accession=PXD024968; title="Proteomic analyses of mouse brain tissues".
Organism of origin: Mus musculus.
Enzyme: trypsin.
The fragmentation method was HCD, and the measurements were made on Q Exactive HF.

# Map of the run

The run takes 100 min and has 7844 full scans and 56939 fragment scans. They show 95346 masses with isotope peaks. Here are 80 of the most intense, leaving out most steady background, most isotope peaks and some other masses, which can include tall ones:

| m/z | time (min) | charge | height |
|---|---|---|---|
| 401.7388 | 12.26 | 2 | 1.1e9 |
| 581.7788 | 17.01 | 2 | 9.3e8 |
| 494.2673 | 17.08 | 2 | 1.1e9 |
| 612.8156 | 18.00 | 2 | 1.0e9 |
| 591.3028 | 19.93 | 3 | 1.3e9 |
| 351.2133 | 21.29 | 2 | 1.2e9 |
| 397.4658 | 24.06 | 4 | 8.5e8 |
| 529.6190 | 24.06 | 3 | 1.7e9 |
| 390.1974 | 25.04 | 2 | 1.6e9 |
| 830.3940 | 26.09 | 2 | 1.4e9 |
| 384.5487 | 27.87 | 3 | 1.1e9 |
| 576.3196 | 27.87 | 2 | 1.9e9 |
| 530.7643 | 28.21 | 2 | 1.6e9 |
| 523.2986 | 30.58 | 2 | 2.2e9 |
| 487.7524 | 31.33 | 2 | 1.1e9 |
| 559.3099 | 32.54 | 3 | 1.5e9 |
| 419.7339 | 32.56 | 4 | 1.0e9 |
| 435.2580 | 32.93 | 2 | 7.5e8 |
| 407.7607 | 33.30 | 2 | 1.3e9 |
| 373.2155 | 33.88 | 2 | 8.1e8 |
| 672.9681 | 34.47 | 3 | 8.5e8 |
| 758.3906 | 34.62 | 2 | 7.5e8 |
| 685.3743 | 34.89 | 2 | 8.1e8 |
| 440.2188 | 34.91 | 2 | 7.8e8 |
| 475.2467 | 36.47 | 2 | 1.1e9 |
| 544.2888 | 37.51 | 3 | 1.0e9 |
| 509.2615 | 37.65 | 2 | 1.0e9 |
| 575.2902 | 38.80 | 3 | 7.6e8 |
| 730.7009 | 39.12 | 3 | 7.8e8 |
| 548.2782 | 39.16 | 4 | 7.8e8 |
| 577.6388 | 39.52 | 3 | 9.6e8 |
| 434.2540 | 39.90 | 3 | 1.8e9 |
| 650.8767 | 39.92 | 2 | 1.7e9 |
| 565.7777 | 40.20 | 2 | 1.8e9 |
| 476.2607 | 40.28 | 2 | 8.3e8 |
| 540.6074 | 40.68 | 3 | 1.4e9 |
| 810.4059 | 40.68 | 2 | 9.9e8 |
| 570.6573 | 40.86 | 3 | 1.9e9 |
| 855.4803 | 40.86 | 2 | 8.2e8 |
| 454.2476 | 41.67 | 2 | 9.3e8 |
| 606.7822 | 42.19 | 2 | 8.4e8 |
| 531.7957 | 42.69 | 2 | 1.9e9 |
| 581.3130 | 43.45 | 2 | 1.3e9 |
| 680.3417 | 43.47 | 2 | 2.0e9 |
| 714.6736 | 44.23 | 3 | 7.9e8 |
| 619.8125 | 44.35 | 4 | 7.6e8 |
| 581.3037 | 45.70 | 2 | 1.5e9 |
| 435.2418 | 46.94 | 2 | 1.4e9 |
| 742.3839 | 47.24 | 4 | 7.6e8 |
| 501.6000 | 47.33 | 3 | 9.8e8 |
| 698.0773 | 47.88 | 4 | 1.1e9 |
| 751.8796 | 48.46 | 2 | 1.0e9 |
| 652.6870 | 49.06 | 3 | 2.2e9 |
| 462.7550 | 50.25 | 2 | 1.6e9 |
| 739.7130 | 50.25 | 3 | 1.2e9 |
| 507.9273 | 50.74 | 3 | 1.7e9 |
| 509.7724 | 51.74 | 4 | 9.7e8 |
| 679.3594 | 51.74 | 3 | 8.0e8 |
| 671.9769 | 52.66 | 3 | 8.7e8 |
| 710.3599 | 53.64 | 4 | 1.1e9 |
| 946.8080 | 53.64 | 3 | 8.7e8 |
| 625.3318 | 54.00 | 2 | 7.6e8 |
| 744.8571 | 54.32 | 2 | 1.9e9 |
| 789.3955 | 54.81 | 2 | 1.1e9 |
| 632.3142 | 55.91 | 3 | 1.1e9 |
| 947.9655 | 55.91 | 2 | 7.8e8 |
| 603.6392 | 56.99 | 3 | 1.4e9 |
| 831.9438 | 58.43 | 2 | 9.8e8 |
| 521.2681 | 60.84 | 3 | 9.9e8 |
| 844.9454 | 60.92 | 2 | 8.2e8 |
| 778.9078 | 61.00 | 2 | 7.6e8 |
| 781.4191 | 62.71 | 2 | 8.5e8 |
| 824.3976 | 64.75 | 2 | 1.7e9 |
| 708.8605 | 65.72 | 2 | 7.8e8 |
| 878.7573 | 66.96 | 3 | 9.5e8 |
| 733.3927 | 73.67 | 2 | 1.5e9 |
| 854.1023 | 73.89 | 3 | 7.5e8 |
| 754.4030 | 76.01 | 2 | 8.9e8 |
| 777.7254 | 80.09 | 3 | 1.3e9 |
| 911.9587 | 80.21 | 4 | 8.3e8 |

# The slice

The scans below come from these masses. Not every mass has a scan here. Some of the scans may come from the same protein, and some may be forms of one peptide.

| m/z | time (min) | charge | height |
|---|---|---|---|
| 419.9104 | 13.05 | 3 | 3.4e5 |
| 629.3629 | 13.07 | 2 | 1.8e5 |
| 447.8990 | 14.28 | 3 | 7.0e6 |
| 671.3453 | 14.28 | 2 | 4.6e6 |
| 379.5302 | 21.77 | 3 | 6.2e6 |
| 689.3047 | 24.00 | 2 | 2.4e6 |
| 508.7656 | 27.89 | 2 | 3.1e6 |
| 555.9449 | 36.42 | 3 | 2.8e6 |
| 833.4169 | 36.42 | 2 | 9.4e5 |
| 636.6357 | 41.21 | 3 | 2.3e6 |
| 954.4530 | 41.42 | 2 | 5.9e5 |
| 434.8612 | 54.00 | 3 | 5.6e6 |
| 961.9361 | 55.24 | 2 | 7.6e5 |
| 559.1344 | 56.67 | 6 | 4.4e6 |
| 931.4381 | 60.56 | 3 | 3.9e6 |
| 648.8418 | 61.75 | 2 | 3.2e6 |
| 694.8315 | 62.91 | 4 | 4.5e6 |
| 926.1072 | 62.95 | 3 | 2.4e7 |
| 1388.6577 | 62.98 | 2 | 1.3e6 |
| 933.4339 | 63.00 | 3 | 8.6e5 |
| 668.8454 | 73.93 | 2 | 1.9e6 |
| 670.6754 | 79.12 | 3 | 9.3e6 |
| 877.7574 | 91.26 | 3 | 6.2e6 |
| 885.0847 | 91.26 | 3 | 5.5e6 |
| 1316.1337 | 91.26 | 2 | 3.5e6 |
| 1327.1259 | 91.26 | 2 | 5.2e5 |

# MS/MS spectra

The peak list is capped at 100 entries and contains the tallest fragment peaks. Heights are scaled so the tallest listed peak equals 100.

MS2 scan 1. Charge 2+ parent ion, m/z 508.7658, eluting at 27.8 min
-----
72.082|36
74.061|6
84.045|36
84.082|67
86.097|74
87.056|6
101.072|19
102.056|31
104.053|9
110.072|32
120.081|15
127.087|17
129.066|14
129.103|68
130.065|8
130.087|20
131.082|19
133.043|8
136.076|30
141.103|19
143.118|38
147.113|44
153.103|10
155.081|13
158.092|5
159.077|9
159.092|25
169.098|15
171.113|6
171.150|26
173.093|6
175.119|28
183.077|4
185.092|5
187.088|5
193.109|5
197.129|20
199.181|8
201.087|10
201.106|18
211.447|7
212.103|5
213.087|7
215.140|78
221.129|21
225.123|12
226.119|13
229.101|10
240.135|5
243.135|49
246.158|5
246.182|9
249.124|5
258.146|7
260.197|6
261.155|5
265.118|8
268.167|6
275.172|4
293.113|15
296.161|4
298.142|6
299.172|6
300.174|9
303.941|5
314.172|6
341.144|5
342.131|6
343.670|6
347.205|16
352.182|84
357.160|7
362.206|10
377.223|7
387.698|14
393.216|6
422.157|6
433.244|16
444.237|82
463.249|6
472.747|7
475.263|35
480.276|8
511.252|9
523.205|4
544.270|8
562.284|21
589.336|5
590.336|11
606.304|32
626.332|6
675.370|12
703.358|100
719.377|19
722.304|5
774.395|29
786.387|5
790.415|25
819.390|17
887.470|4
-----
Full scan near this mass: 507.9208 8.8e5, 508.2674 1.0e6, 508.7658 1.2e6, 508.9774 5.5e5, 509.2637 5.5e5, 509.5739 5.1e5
Sequences that fit:
#1 ELAPMQTAR (prob. 90%)
Peak identities: immonium T at 74.061; immonium E-18 at 84.045; immonium L/I at 86.097; immonium Q at 101.072; a1 at 102.056; immonium M at 104.053; y1-17 at 158.092; y1 at 175.119; a2 at 215.140; b2-18 at 225.123; b2 at 243.135; y2 at 246.158; b3-18 at 296.161; b3 at 314.172; y6-17(2+) at 343.670; y3 at 347.205; y6(2+) at 352.182; PMQ internal at 357.160; y7(2+) at 387.698; b4-18 at 393.216; y4 at 475.263; y5 at 606.304; y6 at 703.358; y7 at 774.395
Further peaks fit a co-eluting peptide: YEETQAELEASQK [z=3] - y1 at 147.113; y2 at 275.172; b2 at 293.113; y3 at 362.206; b3 at 422.157; y4 at 433.244; b4 at 523.205; y5 at 562.284; y6 at 675.370; b6 at 722.304

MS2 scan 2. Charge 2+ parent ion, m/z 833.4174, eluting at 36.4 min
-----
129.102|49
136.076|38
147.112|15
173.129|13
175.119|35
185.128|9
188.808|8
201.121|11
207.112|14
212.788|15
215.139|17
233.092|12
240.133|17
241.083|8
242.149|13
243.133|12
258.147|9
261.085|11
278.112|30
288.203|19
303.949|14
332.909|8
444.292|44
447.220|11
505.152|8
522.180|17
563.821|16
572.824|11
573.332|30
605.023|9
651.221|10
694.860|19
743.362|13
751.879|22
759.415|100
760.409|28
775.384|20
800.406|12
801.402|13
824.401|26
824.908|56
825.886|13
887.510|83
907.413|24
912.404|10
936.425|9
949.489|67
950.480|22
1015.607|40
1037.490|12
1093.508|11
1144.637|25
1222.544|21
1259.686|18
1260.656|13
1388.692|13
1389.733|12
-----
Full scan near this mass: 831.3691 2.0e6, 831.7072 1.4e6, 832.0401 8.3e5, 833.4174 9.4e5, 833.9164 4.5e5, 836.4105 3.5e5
Sequences that fit:
#1 YNEDEKKWEGVLR (prob. 99%)
Peak identities: immonium Y at 136.076; y1 at 175.119; b2-17 at 261.085; b2 at 278.112; y2 at 288.203; y4 at 444.292; b4-17 at 505.152; b4 at 522.180; y9-18(2+) at 563.821; y9(2+) at 572.824; y5 at 573.332; b5 at 651.221; y11(2+) at 694.860; y12-17(2+) at 743.362; y12(2+) at 751.879; y6 at 759.415; precursor-18(2+) at 824.401; precursor-17(2+) at 824.908; y7 at 887.510; b7 at 907.413; y8 at 1015.607; b8 at 1093.508; y9 at 1144.637; b9 at 1222.544; y10 at 1259.686; y11 at 1388.692

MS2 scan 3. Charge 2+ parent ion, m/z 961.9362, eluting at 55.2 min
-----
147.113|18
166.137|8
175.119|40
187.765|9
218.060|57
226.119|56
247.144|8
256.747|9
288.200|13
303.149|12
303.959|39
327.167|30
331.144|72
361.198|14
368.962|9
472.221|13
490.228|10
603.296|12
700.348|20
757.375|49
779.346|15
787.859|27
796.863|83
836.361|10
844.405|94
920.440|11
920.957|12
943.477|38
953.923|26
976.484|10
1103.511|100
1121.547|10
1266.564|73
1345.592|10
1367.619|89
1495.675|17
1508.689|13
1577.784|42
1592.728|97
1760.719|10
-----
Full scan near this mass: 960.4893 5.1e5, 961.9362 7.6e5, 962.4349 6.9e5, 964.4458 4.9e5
Sequences that fit:
#1 C[Carbamidomethyl]GLPQTYC[Carbamidomethyl]VSGPNQWR (prob. 99%)
Peak identities: y1 at 175.119; b2 at 218.060; PQ internal at 226.119; a3 at 303.149; PQT internal at 327.167; b3 at 331.144; y2 at 361.198; PQTY internal at 490.228; y4 at 603.296; y5 at 700.348; y6 at 757.375; y13-18(2+) at 787.859; y13(2+) at 796.863; y7 at 844.405; y8 at 943.477; y9 at 1103.511; y10 at 1266.564; y11 at 1367.619; y12 at 1495.675; y13 at 1592.728

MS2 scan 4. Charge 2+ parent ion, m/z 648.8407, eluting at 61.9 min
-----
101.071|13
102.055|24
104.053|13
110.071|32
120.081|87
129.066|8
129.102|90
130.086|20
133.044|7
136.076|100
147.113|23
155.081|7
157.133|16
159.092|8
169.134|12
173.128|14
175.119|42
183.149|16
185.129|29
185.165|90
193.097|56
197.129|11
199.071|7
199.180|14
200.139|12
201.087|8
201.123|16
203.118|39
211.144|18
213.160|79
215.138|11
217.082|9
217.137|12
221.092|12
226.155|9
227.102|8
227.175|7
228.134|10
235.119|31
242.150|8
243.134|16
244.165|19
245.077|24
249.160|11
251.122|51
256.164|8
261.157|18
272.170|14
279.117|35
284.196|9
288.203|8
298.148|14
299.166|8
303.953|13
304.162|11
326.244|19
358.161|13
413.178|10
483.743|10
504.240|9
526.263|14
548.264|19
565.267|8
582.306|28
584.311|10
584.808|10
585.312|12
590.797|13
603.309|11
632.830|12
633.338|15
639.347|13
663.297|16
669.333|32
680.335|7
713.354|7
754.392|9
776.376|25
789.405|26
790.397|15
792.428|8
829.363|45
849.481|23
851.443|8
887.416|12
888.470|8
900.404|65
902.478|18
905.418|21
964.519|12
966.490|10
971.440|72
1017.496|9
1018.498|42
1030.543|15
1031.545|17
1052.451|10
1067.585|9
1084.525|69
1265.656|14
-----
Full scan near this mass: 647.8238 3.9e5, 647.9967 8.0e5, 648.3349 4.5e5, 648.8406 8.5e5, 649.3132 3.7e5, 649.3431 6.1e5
Sequences that fit:
#1 LVLAAC[Carbamidomethyl]SPYFR (prob. 99%)
Peak identities: immonium F at 120.081; immonium C(cam) at 133.044; immonium Y at 136.076; y1 at 175.119; a2 at 185.165; b2 at 213.160; LAA internal at 256.164; VLA internal at 284.196; b3 at 326.244; y4 at 582.306; y5 at 669.333; y6 at 829.363; y7 at 900.404; y8 at 971.440; y9 at 1084.525

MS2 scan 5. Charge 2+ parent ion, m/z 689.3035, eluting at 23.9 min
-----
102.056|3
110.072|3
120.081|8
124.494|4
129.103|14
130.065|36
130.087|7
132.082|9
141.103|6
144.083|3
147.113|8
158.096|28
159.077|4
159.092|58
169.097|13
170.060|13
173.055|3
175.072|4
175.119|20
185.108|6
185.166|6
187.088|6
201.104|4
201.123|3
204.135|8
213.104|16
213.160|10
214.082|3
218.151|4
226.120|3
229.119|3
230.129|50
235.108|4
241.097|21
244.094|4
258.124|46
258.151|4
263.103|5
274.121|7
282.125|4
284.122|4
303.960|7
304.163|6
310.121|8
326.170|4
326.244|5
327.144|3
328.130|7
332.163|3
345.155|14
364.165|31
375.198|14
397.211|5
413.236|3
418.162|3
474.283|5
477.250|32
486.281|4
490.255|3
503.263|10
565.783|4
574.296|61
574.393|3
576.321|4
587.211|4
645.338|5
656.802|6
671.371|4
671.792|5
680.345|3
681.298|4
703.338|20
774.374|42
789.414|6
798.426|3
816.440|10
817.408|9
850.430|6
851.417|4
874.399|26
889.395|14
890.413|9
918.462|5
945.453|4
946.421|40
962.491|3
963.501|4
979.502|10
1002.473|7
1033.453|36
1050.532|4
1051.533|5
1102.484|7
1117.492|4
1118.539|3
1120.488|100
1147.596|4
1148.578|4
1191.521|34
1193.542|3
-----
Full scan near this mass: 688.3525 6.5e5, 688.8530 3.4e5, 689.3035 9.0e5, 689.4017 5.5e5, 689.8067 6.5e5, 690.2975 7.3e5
Sequences that fit:
#1 WASSGDAEAQAER (prob. 99%)
Peak identities: immonium E at 102.056; AS internal at 159.077; immonium W at 159.092; GD internal at 173.055; SS internal at 175.072; y1 at 175.119; a2 at 230.129; GDA internal at 244.094; b2 at 258.124; y2 at 304.163; b3-18 at 327.144; b3 at 345.155; y3 at 375.198; y5 at 574.296; y6 at 703.338; y7 at 774.374; y8 at 889.395; y9 at 946.421; y10 at 1033.453; y11-18 at 1102.484; y11 at 1120.488; y12 at 1191.521

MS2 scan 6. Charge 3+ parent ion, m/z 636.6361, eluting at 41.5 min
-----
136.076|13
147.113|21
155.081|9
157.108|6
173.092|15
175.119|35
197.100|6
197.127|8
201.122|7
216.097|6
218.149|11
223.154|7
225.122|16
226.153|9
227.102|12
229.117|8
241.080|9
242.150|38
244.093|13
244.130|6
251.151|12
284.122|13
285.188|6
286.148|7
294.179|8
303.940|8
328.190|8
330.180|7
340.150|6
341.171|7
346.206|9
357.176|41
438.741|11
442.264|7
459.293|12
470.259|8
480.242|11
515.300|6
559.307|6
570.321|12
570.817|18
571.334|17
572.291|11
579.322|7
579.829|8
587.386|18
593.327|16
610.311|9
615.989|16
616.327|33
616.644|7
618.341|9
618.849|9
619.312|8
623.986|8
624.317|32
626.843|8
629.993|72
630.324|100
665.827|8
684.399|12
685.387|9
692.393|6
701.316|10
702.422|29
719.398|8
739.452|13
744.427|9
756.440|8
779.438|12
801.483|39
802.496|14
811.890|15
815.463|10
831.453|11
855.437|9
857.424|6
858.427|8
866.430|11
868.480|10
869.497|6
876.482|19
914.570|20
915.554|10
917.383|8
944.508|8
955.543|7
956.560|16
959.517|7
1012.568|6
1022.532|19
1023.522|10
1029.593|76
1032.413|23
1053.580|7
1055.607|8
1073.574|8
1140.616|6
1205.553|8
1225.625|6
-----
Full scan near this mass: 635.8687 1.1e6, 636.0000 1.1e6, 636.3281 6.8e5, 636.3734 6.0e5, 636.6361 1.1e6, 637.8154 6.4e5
Sequences that fit:
#1 GRTQEETDDPSVIGEFK (prob. 90%)
Peak identities: y1 at 147.113; b2-17 at 197.100; y2 at 294.179; y8(2+) at 438.741; y4 at 480.242; y5 at 593.327; y6 at 692.393; b6 at 701.316; y7 at 779.438; y8 at 876.482; b8 at 917.383; b9 at 1032.413
Further peaks fit a co-eluting peptide: LQDLVDKLQAK [z=2] - y2 at 218.149; b2 at 242.150; y3 at 346.206; b3 at 357.176; y4 at 459.293; b4 at 470.259; y5 at 587.386; y7 at 801.483; y9 at 1029.593; b9 at 1053.580

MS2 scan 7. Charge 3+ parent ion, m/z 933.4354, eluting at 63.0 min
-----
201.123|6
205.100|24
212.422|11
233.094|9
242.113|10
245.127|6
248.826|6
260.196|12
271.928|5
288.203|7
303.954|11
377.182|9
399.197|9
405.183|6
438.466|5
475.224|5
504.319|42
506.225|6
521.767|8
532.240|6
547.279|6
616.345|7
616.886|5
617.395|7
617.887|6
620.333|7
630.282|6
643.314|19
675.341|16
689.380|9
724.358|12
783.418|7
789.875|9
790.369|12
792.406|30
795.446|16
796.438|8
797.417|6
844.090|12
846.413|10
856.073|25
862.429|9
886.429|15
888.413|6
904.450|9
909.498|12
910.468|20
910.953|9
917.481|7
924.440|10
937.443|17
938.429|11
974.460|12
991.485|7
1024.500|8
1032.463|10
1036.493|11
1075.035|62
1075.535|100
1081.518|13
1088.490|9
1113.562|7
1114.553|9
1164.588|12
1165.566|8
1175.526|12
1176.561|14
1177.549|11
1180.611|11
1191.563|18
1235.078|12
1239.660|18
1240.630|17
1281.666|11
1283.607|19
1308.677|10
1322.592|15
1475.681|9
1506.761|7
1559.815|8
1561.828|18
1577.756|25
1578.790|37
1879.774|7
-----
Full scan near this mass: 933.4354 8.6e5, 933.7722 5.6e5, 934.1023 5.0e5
Sequences that fit:
#1 MTPSGYTLDQC[Carbamidomethyl]IQTGVDNPGHPFIK, carrying a sodium ion in place of a proton (+21.982 Da) at an undetermined site (prob. 40%)
Peak identities: a2 at 205.100; b2 at 233.094; y2 at 260.196; y4 at 504.319; y7 at 795.446; y23(3+) at 856.073; y8 at 909.498; y17(2+) at 974.460; y19(2+) at 1081.518; y11 at 1180.611; y21(2+) at 1191.563; y22(2+) at 1235.078; y12 at 1281.666; y23(2+) at 1283.607

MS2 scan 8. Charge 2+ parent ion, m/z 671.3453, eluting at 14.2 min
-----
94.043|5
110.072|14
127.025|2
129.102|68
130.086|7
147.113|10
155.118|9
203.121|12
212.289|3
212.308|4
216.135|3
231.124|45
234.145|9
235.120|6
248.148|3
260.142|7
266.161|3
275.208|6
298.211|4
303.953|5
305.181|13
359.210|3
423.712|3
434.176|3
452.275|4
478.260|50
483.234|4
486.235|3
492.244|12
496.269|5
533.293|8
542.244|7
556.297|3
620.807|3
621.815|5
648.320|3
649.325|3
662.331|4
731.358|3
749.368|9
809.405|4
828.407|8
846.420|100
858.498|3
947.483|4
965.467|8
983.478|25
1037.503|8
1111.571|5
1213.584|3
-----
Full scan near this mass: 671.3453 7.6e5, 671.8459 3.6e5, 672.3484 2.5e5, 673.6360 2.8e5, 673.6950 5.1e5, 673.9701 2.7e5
Sequences that fit:
#1 VMKHPTDLDASK (prob. 99%)
Peak identities: immonium H at 110.072; y1-18 at 129.102; y1-17 at 130.086; y1 at 147.113; a2 at 203.121; y2-18 at 216.135; y2 at 234.145; HP internal at 235.120; MK internal at 260.142; KH internal at 266.161; y3 at 305.181; b3 at 359.210; y8(2+) at 423.712; b4-18 at 478.260; y9-18(2+) at 483.234; y9(2+) at 492.244; b4 at 496.269; y5 at 533.293; PTDLD internal at 542.244; y11(2+) at 621.815; y6 at 648.320; y7-18 at 731.358; y7 at 749.368; b7 at 809.405; y8-18 at 828.407; y8 at 846.420; y9-18 at 965.467; y9 at 983.478; b9 at 1037.503; y10 at 1111.571

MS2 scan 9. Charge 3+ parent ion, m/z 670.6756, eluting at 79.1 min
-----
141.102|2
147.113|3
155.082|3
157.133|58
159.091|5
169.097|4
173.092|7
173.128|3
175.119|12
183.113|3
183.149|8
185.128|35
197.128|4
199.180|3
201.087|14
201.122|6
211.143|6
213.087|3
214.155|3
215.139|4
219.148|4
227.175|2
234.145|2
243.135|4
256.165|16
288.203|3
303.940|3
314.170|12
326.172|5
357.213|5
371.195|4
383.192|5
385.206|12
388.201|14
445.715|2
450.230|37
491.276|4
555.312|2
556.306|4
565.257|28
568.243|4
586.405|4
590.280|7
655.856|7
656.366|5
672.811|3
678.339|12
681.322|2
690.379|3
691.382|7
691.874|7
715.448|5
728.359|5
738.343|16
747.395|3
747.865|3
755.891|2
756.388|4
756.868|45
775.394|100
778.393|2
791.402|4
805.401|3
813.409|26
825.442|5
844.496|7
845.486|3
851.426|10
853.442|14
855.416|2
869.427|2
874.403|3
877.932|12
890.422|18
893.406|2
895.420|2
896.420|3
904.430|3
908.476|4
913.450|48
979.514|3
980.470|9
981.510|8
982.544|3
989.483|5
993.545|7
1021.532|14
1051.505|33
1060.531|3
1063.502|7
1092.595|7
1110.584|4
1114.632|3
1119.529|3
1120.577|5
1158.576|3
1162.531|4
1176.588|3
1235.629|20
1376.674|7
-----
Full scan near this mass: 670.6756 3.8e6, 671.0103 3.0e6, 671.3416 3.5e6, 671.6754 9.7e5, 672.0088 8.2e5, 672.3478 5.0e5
Sequences that fit: no peptide assigned

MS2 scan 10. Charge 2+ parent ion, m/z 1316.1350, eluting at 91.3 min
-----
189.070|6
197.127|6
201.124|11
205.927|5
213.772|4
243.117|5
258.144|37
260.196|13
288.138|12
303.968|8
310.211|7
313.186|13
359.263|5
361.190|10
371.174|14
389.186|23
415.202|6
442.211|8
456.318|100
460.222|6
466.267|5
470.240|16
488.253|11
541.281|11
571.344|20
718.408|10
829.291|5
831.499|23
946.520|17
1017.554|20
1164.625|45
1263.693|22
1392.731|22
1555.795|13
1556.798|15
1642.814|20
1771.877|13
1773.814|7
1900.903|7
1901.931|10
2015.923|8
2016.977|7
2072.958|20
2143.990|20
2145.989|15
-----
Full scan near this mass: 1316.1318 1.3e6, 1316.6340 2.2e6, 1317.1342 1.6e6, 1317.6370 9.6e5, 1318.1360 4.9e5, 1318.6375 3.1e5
Sequences that fit:
#1 TVGMVAGDEESYEVFADLFDPVIK (prob. 99%)
Peak identities: GM internal at 189.070; PV internal at 197.127; b2 at 201.124; b3 at 258.144; y2 at 260.196; VGM internal at 288.138; PVI internal at 310.211; y3 at 359.263; a4 at 361.190; b4-18 at 371.174; b4 at 389.186; y4 at 456.318; b5-18 at 470.240; b5 at 488.253; b6-18 at 541.281; y5 at 571.344; y6 at 718.408; y7 at 831.499; y8 at 946.520; y9 at 1017.554; y10 at 1164.625; y11 at 1263.693; y12 at 1392.731; y13 at 1555.795; y13 13C at 1556.798; y14 at 1642.814; y15 at 1771.877; y16 at 1900.903; y17 at 2015.923; y18 at 2072.958; y19 at 2143.990

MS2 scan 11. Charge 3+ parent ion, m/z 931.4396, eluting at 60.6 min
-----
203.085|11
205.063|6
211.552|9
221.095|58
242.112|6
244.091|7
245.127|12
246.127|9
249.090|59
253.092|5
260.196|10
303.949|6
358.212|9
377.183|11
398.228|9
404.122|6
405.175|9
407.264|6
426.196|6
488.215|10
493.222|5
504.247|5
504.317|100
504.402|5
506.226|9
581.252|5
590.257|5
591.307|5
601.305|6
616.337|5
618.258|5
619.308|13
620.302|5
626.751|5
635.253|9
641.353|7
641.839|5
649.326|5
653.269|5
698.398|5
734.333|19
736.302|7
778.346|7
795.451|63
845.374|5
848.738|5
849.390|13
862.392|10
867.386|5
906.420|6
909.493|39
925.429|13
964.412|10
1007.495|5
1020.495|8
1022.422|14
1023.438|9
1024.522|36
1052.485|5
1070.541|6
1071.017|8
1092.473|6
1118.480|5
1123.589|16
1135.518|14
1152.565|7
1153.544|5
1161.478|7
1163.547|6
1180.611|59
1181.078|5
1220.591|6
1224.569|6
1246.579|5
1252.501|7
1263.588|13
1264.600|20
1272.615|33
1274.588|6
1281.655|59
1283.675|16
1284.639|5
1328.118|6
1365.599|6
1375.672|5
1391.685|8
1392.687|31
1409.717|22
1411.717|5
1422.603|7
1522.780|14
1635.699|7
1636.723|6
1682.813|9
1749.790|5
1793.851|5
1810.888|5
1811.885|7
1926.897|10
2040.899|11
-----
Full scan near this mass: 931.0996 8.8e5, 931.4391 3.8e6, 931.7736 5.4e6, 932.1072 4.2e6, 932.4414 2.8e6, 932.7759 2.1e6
Sequences that fit:
#1 M[Oxidation]TPSGYTLDQC[Carbamidomethyl]IQTGVDNPGHPFIK (prob. 99%)
Peak identities: a2 at 221.095; PSG internal at 242.112; DQ internal at 244.091; PF internal at 245.127; b2 at 249.090; y2 at 260.196; PFI internal at 358.212; y7(2+) at 398.228; DQC[Carbamidomethyl] internal at 404.122; PSGY internal at 405.175; y3 at 407.264; b5-64 at 426.196; y9-17(2+) at 504.247; y4 at 504.317; PSGYT internal at 506.226; PSGYTL internal at 619.308; b6-18 at 635.253; y6 at 698.398; b7-18 at 736.302; y7 at 795.451; y23(3+) at 848.738; b8-18 at 849.390; b8 at 867.386; y8 at 909.493; precursor-18(3+) at 925.429; b9-18 at 964.412; y9-17 at 1007.495; y9 at 1024.522; b10-18 at 1092.473; y10 at 1123.589; y11 at 1180.611; b11-18 at 1252.501; y23(2+) at 1272.615; y12 at 1281.655; y13-17 at 1392.687; y13 at 1409.717; y16-17 at 1793.851; y16 at 1810.888; y16 13C at 1811.885

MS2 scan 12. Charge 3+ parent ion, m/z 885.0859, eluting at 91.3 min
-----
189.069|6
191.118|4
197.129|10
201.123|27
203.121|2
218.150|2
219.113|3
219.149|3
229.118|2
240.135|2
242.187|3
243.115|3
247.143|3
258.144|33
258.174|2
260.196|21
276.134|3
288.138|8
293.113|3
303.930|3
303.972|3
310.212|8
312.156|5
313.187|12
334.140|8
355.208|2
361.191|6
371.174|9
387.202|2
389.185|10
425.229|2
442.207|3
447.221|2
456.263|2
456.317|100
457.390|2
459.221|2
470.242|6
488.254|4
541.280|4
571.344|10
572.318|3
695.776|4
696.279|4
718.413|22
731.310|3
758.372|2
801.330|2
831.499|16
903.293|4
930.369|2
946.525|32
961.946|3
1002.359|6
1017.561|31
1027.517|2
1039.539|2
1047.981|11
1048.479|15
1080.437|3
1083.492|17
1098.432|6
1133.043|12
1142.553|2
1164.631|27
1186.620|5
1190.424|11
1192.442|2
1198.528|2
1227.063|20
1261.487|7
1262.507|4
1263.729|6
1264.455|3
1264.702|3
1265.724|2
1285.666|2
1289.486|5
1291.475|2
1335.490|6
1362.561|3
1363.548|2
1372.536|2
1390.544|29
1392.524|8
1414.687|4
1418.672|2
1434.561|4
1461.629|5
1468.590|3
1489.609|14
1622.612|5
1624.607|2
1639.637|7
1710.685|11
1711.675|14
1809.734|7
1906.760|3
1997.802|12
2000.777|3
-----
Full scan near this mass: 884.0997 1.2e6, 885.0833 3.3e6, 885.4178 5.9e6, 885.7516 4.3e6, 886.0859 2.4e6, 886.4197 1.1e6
Relative to scan 10, the neutral mass is about 21.98 Da heavier. The peaks in common include that scan's y2, y4, y5, y6, y7, y8, y9 and y10.
Sequences that fit:
#1 TVGMVAGDEESYEVFADLFDPVIK with a sodium ion in place of a proton (+21.982 Da) (unlocalised) (prob. 90%)
Peak identities: GM internal at 189.069; FA-28 internal at 191.118; PV internal at 197.129; b2 at 201.123; FA internal at 219.113; VF-28 internal at 219.149; EV internal at 229.118; b3-18 at 240.135; y2-18 at 242.187; VF internal at 247.143; b3 at 258.144; y2 at 260.196; VGM internal at 288.138; YE internal at 293.113; PVI internal at 310.212; DPV internal at 312.156; FAD internal at 334.140; a4 at 361.191; b4-18 at 371.174; VGMV internal at 387.202; b4 at 389.185; EVFA internal at 447.221; y4 at 456.317; FDPV internal at 459.221; b5-18 at 470.242; b5 at 488.254; b6-18 at 541.280; y5 at 571.344; y6 at 718.413; y7 at 831.499; y8 at 946.525; y16(2+) at 961.946; y9 at 1017.561; y18(2+) at 1047.981; y18(2+) 13C at 1048.479; b11-18 at 1080.437; y19(2+) at 1083.492; b11 at 1098.432; y20(2+) at 1133.043; y10 at 1164.631; y22(2+) at 1227.063; b13-18 at 1372.536; b13 at 1390.544; b14 at 1489.609

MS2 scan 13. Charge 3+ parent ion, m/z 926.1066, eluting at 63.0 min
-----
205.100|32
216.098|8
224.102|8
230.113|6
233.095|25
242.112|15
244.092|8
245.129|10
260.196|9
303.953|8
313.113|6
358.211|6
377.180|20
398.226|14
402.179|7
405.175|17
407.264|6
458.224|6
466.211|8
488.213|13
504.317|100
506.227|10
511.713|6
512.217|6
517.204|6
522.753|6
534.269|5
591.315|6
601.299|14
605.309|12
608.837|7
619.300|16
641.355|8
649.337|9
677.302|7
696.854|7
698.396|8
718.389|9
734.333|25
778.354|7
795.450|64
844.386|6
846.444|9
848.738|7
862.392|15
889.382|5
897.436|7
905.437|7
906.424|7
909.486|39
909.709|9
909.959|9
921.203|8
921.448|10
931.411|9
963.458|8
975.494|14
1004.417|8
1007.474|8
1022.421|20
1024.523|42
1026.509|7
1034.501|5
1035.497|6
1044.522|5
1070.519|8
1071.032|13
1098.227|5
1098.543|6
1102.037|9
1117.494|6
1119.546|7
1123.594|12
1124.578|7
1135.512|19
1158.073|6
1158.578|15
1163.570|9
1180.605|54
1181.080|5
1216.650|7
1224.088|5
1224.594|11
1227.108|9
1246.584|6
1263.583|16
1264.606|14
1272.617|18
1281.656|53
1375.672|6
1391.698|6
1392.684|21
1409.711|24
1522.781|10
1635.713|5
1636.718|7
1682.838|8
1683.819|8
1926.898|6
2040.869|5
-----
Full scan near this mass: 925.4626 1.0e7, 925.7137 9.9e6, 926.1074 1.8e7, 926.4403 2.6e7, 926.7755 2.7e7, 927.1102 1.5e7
Relative to scan 11, the neutral mass is about 16.00 Da lighter. Shared peaks include scan 11's y8, y9, y10, y11, y12, y13, y23(2+) and y23(3+). Shifted by that mass: scan 11's b2 to 233.095.
Sequences that fit:
#1 MTPSGYTLDQC[Carbamidomethyl]IQTGVDNPGHPFIK (prob. 99%)
Peak identities: a2 at 205.100; DQ-28 internal at 216.098; PSG-18 internal at 224.102; QT internal at 230.113; b2 at 233.095; PSG internal at 242.112; DQ internal at 244.092; PF internal at 245.129; y2 at 260.196; PFI internal at 358.211; y7(2+) at 398.226; QC[Carbamidomethyl]I internal at 402.179; PSGY internal at 405.175; y3 at 407.264; TLDQ internal at 458.224; y4 at 504.317; PSGYT internal at 506.227; LDQC[Carbamidomethyl] internal at 517.204; y13-17(2+) at 696.854; y6 at 698.396; y7 at 795.450; y23(3+) at 848.738; y16-17(2+) at 897.436; y8 at 909.486; y17(2+) at 963.458; y9 at 1024.523; y19(2+) at 1070.519; y10 at 1123.594; y11-17 at 1163.570; y11 at 1180.605; y22(2+) at 1224.088; y22(2+) 13C at 1224.594; y23-18(2+) at 1263.583; y23(2+) at 1272.617; y12 at 1281.656; y13-18 at 1391.698; y13-17 at 1392.684; y13 at 1409.711; y14 at 1522.781; b15-18 at 1635.713; b15-17 at 1636.718; y15 at 1682.838

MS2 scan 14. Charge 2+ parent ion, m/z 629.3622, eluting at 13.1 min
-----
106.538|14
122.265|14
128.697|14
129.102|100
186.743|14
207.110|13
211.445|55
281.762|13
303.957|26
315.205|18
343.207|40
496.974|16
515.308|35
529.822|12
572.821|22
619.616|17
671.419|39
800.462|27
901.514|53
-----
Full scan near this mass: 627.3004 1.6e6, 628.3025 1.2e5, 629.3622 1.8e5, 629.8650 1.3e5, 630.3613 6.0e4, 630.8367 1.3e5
Sequences that fit:
#1 LDKTESKIPAR (prob. 99%)
Peak identities: y3 at 343.207; y9(2+) at 515.308; y10(2+) at 572.821; y6 at 671.419; y7 at 800.462; y8 at 901.514

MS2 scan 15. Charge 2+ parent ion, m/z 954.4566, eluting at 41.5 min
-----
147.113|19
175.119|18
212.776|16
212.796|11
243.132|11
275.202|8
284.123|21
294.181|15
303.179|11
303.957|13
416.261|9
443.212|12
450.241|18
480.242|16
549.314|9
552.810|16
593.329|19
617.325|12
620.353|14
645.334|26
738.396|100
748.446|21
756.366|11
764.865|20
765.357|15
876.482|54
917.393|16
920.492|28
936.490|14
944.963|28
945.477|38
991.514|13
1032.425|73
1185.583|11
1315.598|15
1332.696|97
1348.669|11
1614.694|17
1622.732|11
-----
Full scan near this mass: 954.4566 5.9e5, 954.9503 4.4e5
The same neutral mass as scan 6, in a different charge state and at about the same time. Recurring here: that scan's b8, b9, y1, y2, y4, y5 and y8.
Sequences that fit:
#1 GRTQEETDDPSVIGEFK (prob. 90%)
Peak identities: y1 at 147.113; y2 at 294.181; y4 at 480.242; y5 at 593.329; y8 at 876.482; b8 at 917.393; y9 at 991.514; b9 at 1032.425

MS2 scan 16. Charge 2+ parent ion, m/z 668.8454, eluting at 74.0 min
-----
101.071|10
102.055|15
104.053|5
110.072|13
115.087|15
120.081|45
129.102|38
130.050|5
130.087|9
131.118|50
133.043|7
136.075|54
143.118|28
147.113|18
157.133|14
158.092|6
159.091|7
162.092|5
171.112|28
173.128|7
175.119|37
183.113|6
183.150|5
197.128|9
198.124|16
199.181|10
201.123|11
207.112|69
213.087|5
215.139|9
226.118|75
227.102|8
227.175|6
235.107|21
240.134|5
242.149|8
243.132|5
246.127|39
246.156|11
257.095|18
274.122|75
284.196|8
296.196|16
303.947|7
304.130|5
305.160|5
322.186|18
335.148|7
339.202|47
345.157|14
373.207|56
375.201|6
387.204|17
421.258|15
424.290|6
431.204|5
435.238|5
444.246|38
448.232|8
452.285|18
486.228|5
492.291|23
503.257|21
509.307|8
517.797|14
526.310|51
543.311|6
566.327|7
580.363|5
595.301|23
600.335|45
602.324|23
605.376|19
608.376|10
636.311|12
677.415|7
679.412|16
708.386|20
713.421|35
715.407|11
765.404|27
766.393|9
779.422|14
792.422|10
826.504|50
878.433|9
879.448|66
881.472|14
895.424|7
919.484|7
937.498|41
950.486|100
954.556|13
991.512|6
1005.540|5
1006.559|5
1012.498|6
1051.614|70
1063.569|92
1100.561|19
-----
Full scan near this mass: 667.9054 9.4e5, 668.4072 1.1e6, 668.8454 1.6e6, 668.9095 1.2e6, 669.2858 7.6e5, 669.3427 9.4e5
Sequences that fit:
#1 LC[Carbamidomethyl]LANC[Carbamidomethyl]LAVFR (prob. 99%)
Peak identities: immonium F at 120.081; immonium C(cam) at 133.043; y1-17 at 158.092; y1 at 175.119; a2 at 246.127; b2 at 274.122; y2-17 at 305.160; y2 at 322.186; C[Carbamidomethyl]LA internal at 345.157; b3 at 387.204; y3 at 421.258; y4 at 492.291; y5 at 605.376; y6 at 765.404; y7 at 879.448; y8 at 950.486; y9 at 1063.569
Further peaks fit a co-eluting peptide: GLIPQLIGVAPEK [z=2] - y1 at 147.113; b2 at 171.112; b3 at 284.196; y3 at 373.207; y4 at 444.246; b5 at 509.307; y5 at 543.311; y6 at 600.335; y7 at 713.421; y8 at 826.504; y9 at 954.556; y10 at 1051.614

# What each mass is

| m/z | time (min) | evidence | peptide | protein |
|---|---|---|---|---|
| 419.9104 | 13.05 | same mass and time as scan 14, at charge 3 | LDKTESKIPAR | Dysf |
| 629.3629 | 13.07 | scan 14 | LDKTESKIPAR | Dysf |
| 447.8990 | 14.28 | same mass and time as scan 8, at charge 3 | VMKHPTDLDASK | Ckmt2 |
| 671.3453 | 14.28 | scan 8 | VMKHPTDLDASK | Ckmt2 |
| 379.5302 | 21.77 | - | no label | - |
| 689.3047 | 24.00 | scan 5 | WASSGDAEAQAER | Klhl40 |
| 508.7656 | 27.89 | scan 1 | ELAPMQTAR | Klhl40 |
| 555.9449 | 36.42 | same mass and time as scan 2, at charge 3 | YNEDEKKWEGVLR | Klhl40 |
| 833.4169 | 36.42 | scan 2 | YNEDEKKWEGVLR | Klhl40 |
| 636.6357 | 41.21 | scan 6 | GRTQEETDDPSVIGEFK | Dysf |
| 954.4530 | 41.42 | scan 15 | GRTQEETDDPSVIGEFK | Dysf |
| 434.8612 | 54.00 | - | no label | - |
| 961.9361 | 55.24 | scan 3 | C[Carbamidomethyl]GLPQTYC[Carbamidomethyl]VSGPNQWR | Dysf |
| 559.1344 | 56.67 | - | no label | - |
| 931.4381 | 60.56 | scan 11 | M[Oxidation]TPSGYTLDQC[Carbamidomethyl]IQTGVDNPGHPFIK | Ckmt2 |
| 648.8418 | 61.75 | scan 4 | LVLAAC[Carbamidomethyl]SPYFR | Klhl40 |
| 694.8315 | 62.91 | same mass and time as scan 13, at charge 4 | MTPSGYTLDQC[Carbamidomethyl]IQTGVDNPGHPFIK | Ckmt2 |
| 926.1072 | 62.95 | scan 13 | MTPSGYTLDQC[Carbamidomethyl]IQTGVDNPGHPFIK | Ckmt2 |
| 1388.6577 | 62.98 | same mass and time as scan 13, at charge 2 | MTPSGYTLDQC[Carbamidomethyl]IQTGVDNPGHPFIK | Ckmt2 |
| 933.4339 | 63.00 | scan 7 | MTPSGYTLDQC[Carbamidomethyl]IQTGVDNPGHPFIK with a sodium ion in place of a proton (+21.982 Da); the site is not settled (only a guess) | Ckmt2, if the peptide is right |
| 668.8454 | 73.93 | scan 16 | LC[Carbamidomethyl]LANC[Carbamidomethyl]LAVFR | Klhl40 |
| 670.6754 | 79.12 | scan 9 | no label | - |
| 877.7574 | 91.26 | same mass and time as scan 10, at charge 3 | TVGMVAGDEESYEVFADLFDPVIK | Ckmt2 |
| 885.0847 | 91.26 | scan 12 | TVGMVAGDEESYEVFADLFDPVIK with a sodium ion in place of a proton (+21.982 Da); the site is not settled | Ckmt2 |
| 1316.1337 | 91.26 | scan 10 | TVGMVAGDEESYEVFADLFDPVIK | Ckmt2 |
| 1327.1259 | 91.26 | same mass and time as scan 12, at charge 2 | TVGMVAGDEESYEVFADLFDPVIK with a sodium ion in place of a proton (+21.982 Da); the site is not settled | Ckmt2 |

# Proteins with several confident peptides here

- Scans 1, 2, 4, 5 and 16: 5 peptides of Kelch-like protein 40 (Klhl40, Q9D783). These scans cover residues 49-59, 128-138, 201-213, 492-500 and 586-598 of its 621 residues.
- Scans 3, 6, 14 and 15: 3 peptides of Dysferlin (Dysf, Q9ESD7). These scans cover residues 1540-1556, 1688-1703 and 1905-1915 of its 2090 residues.
- Scans 8, 10, 11, 12 and 13: 3 peptides of Creatine kinase S-type, mitochondrial (Ckmt2, Q6P8J7). These scans cover residues 80-128 and 138-149 of its 419 residues. Scan 7 may belong here too.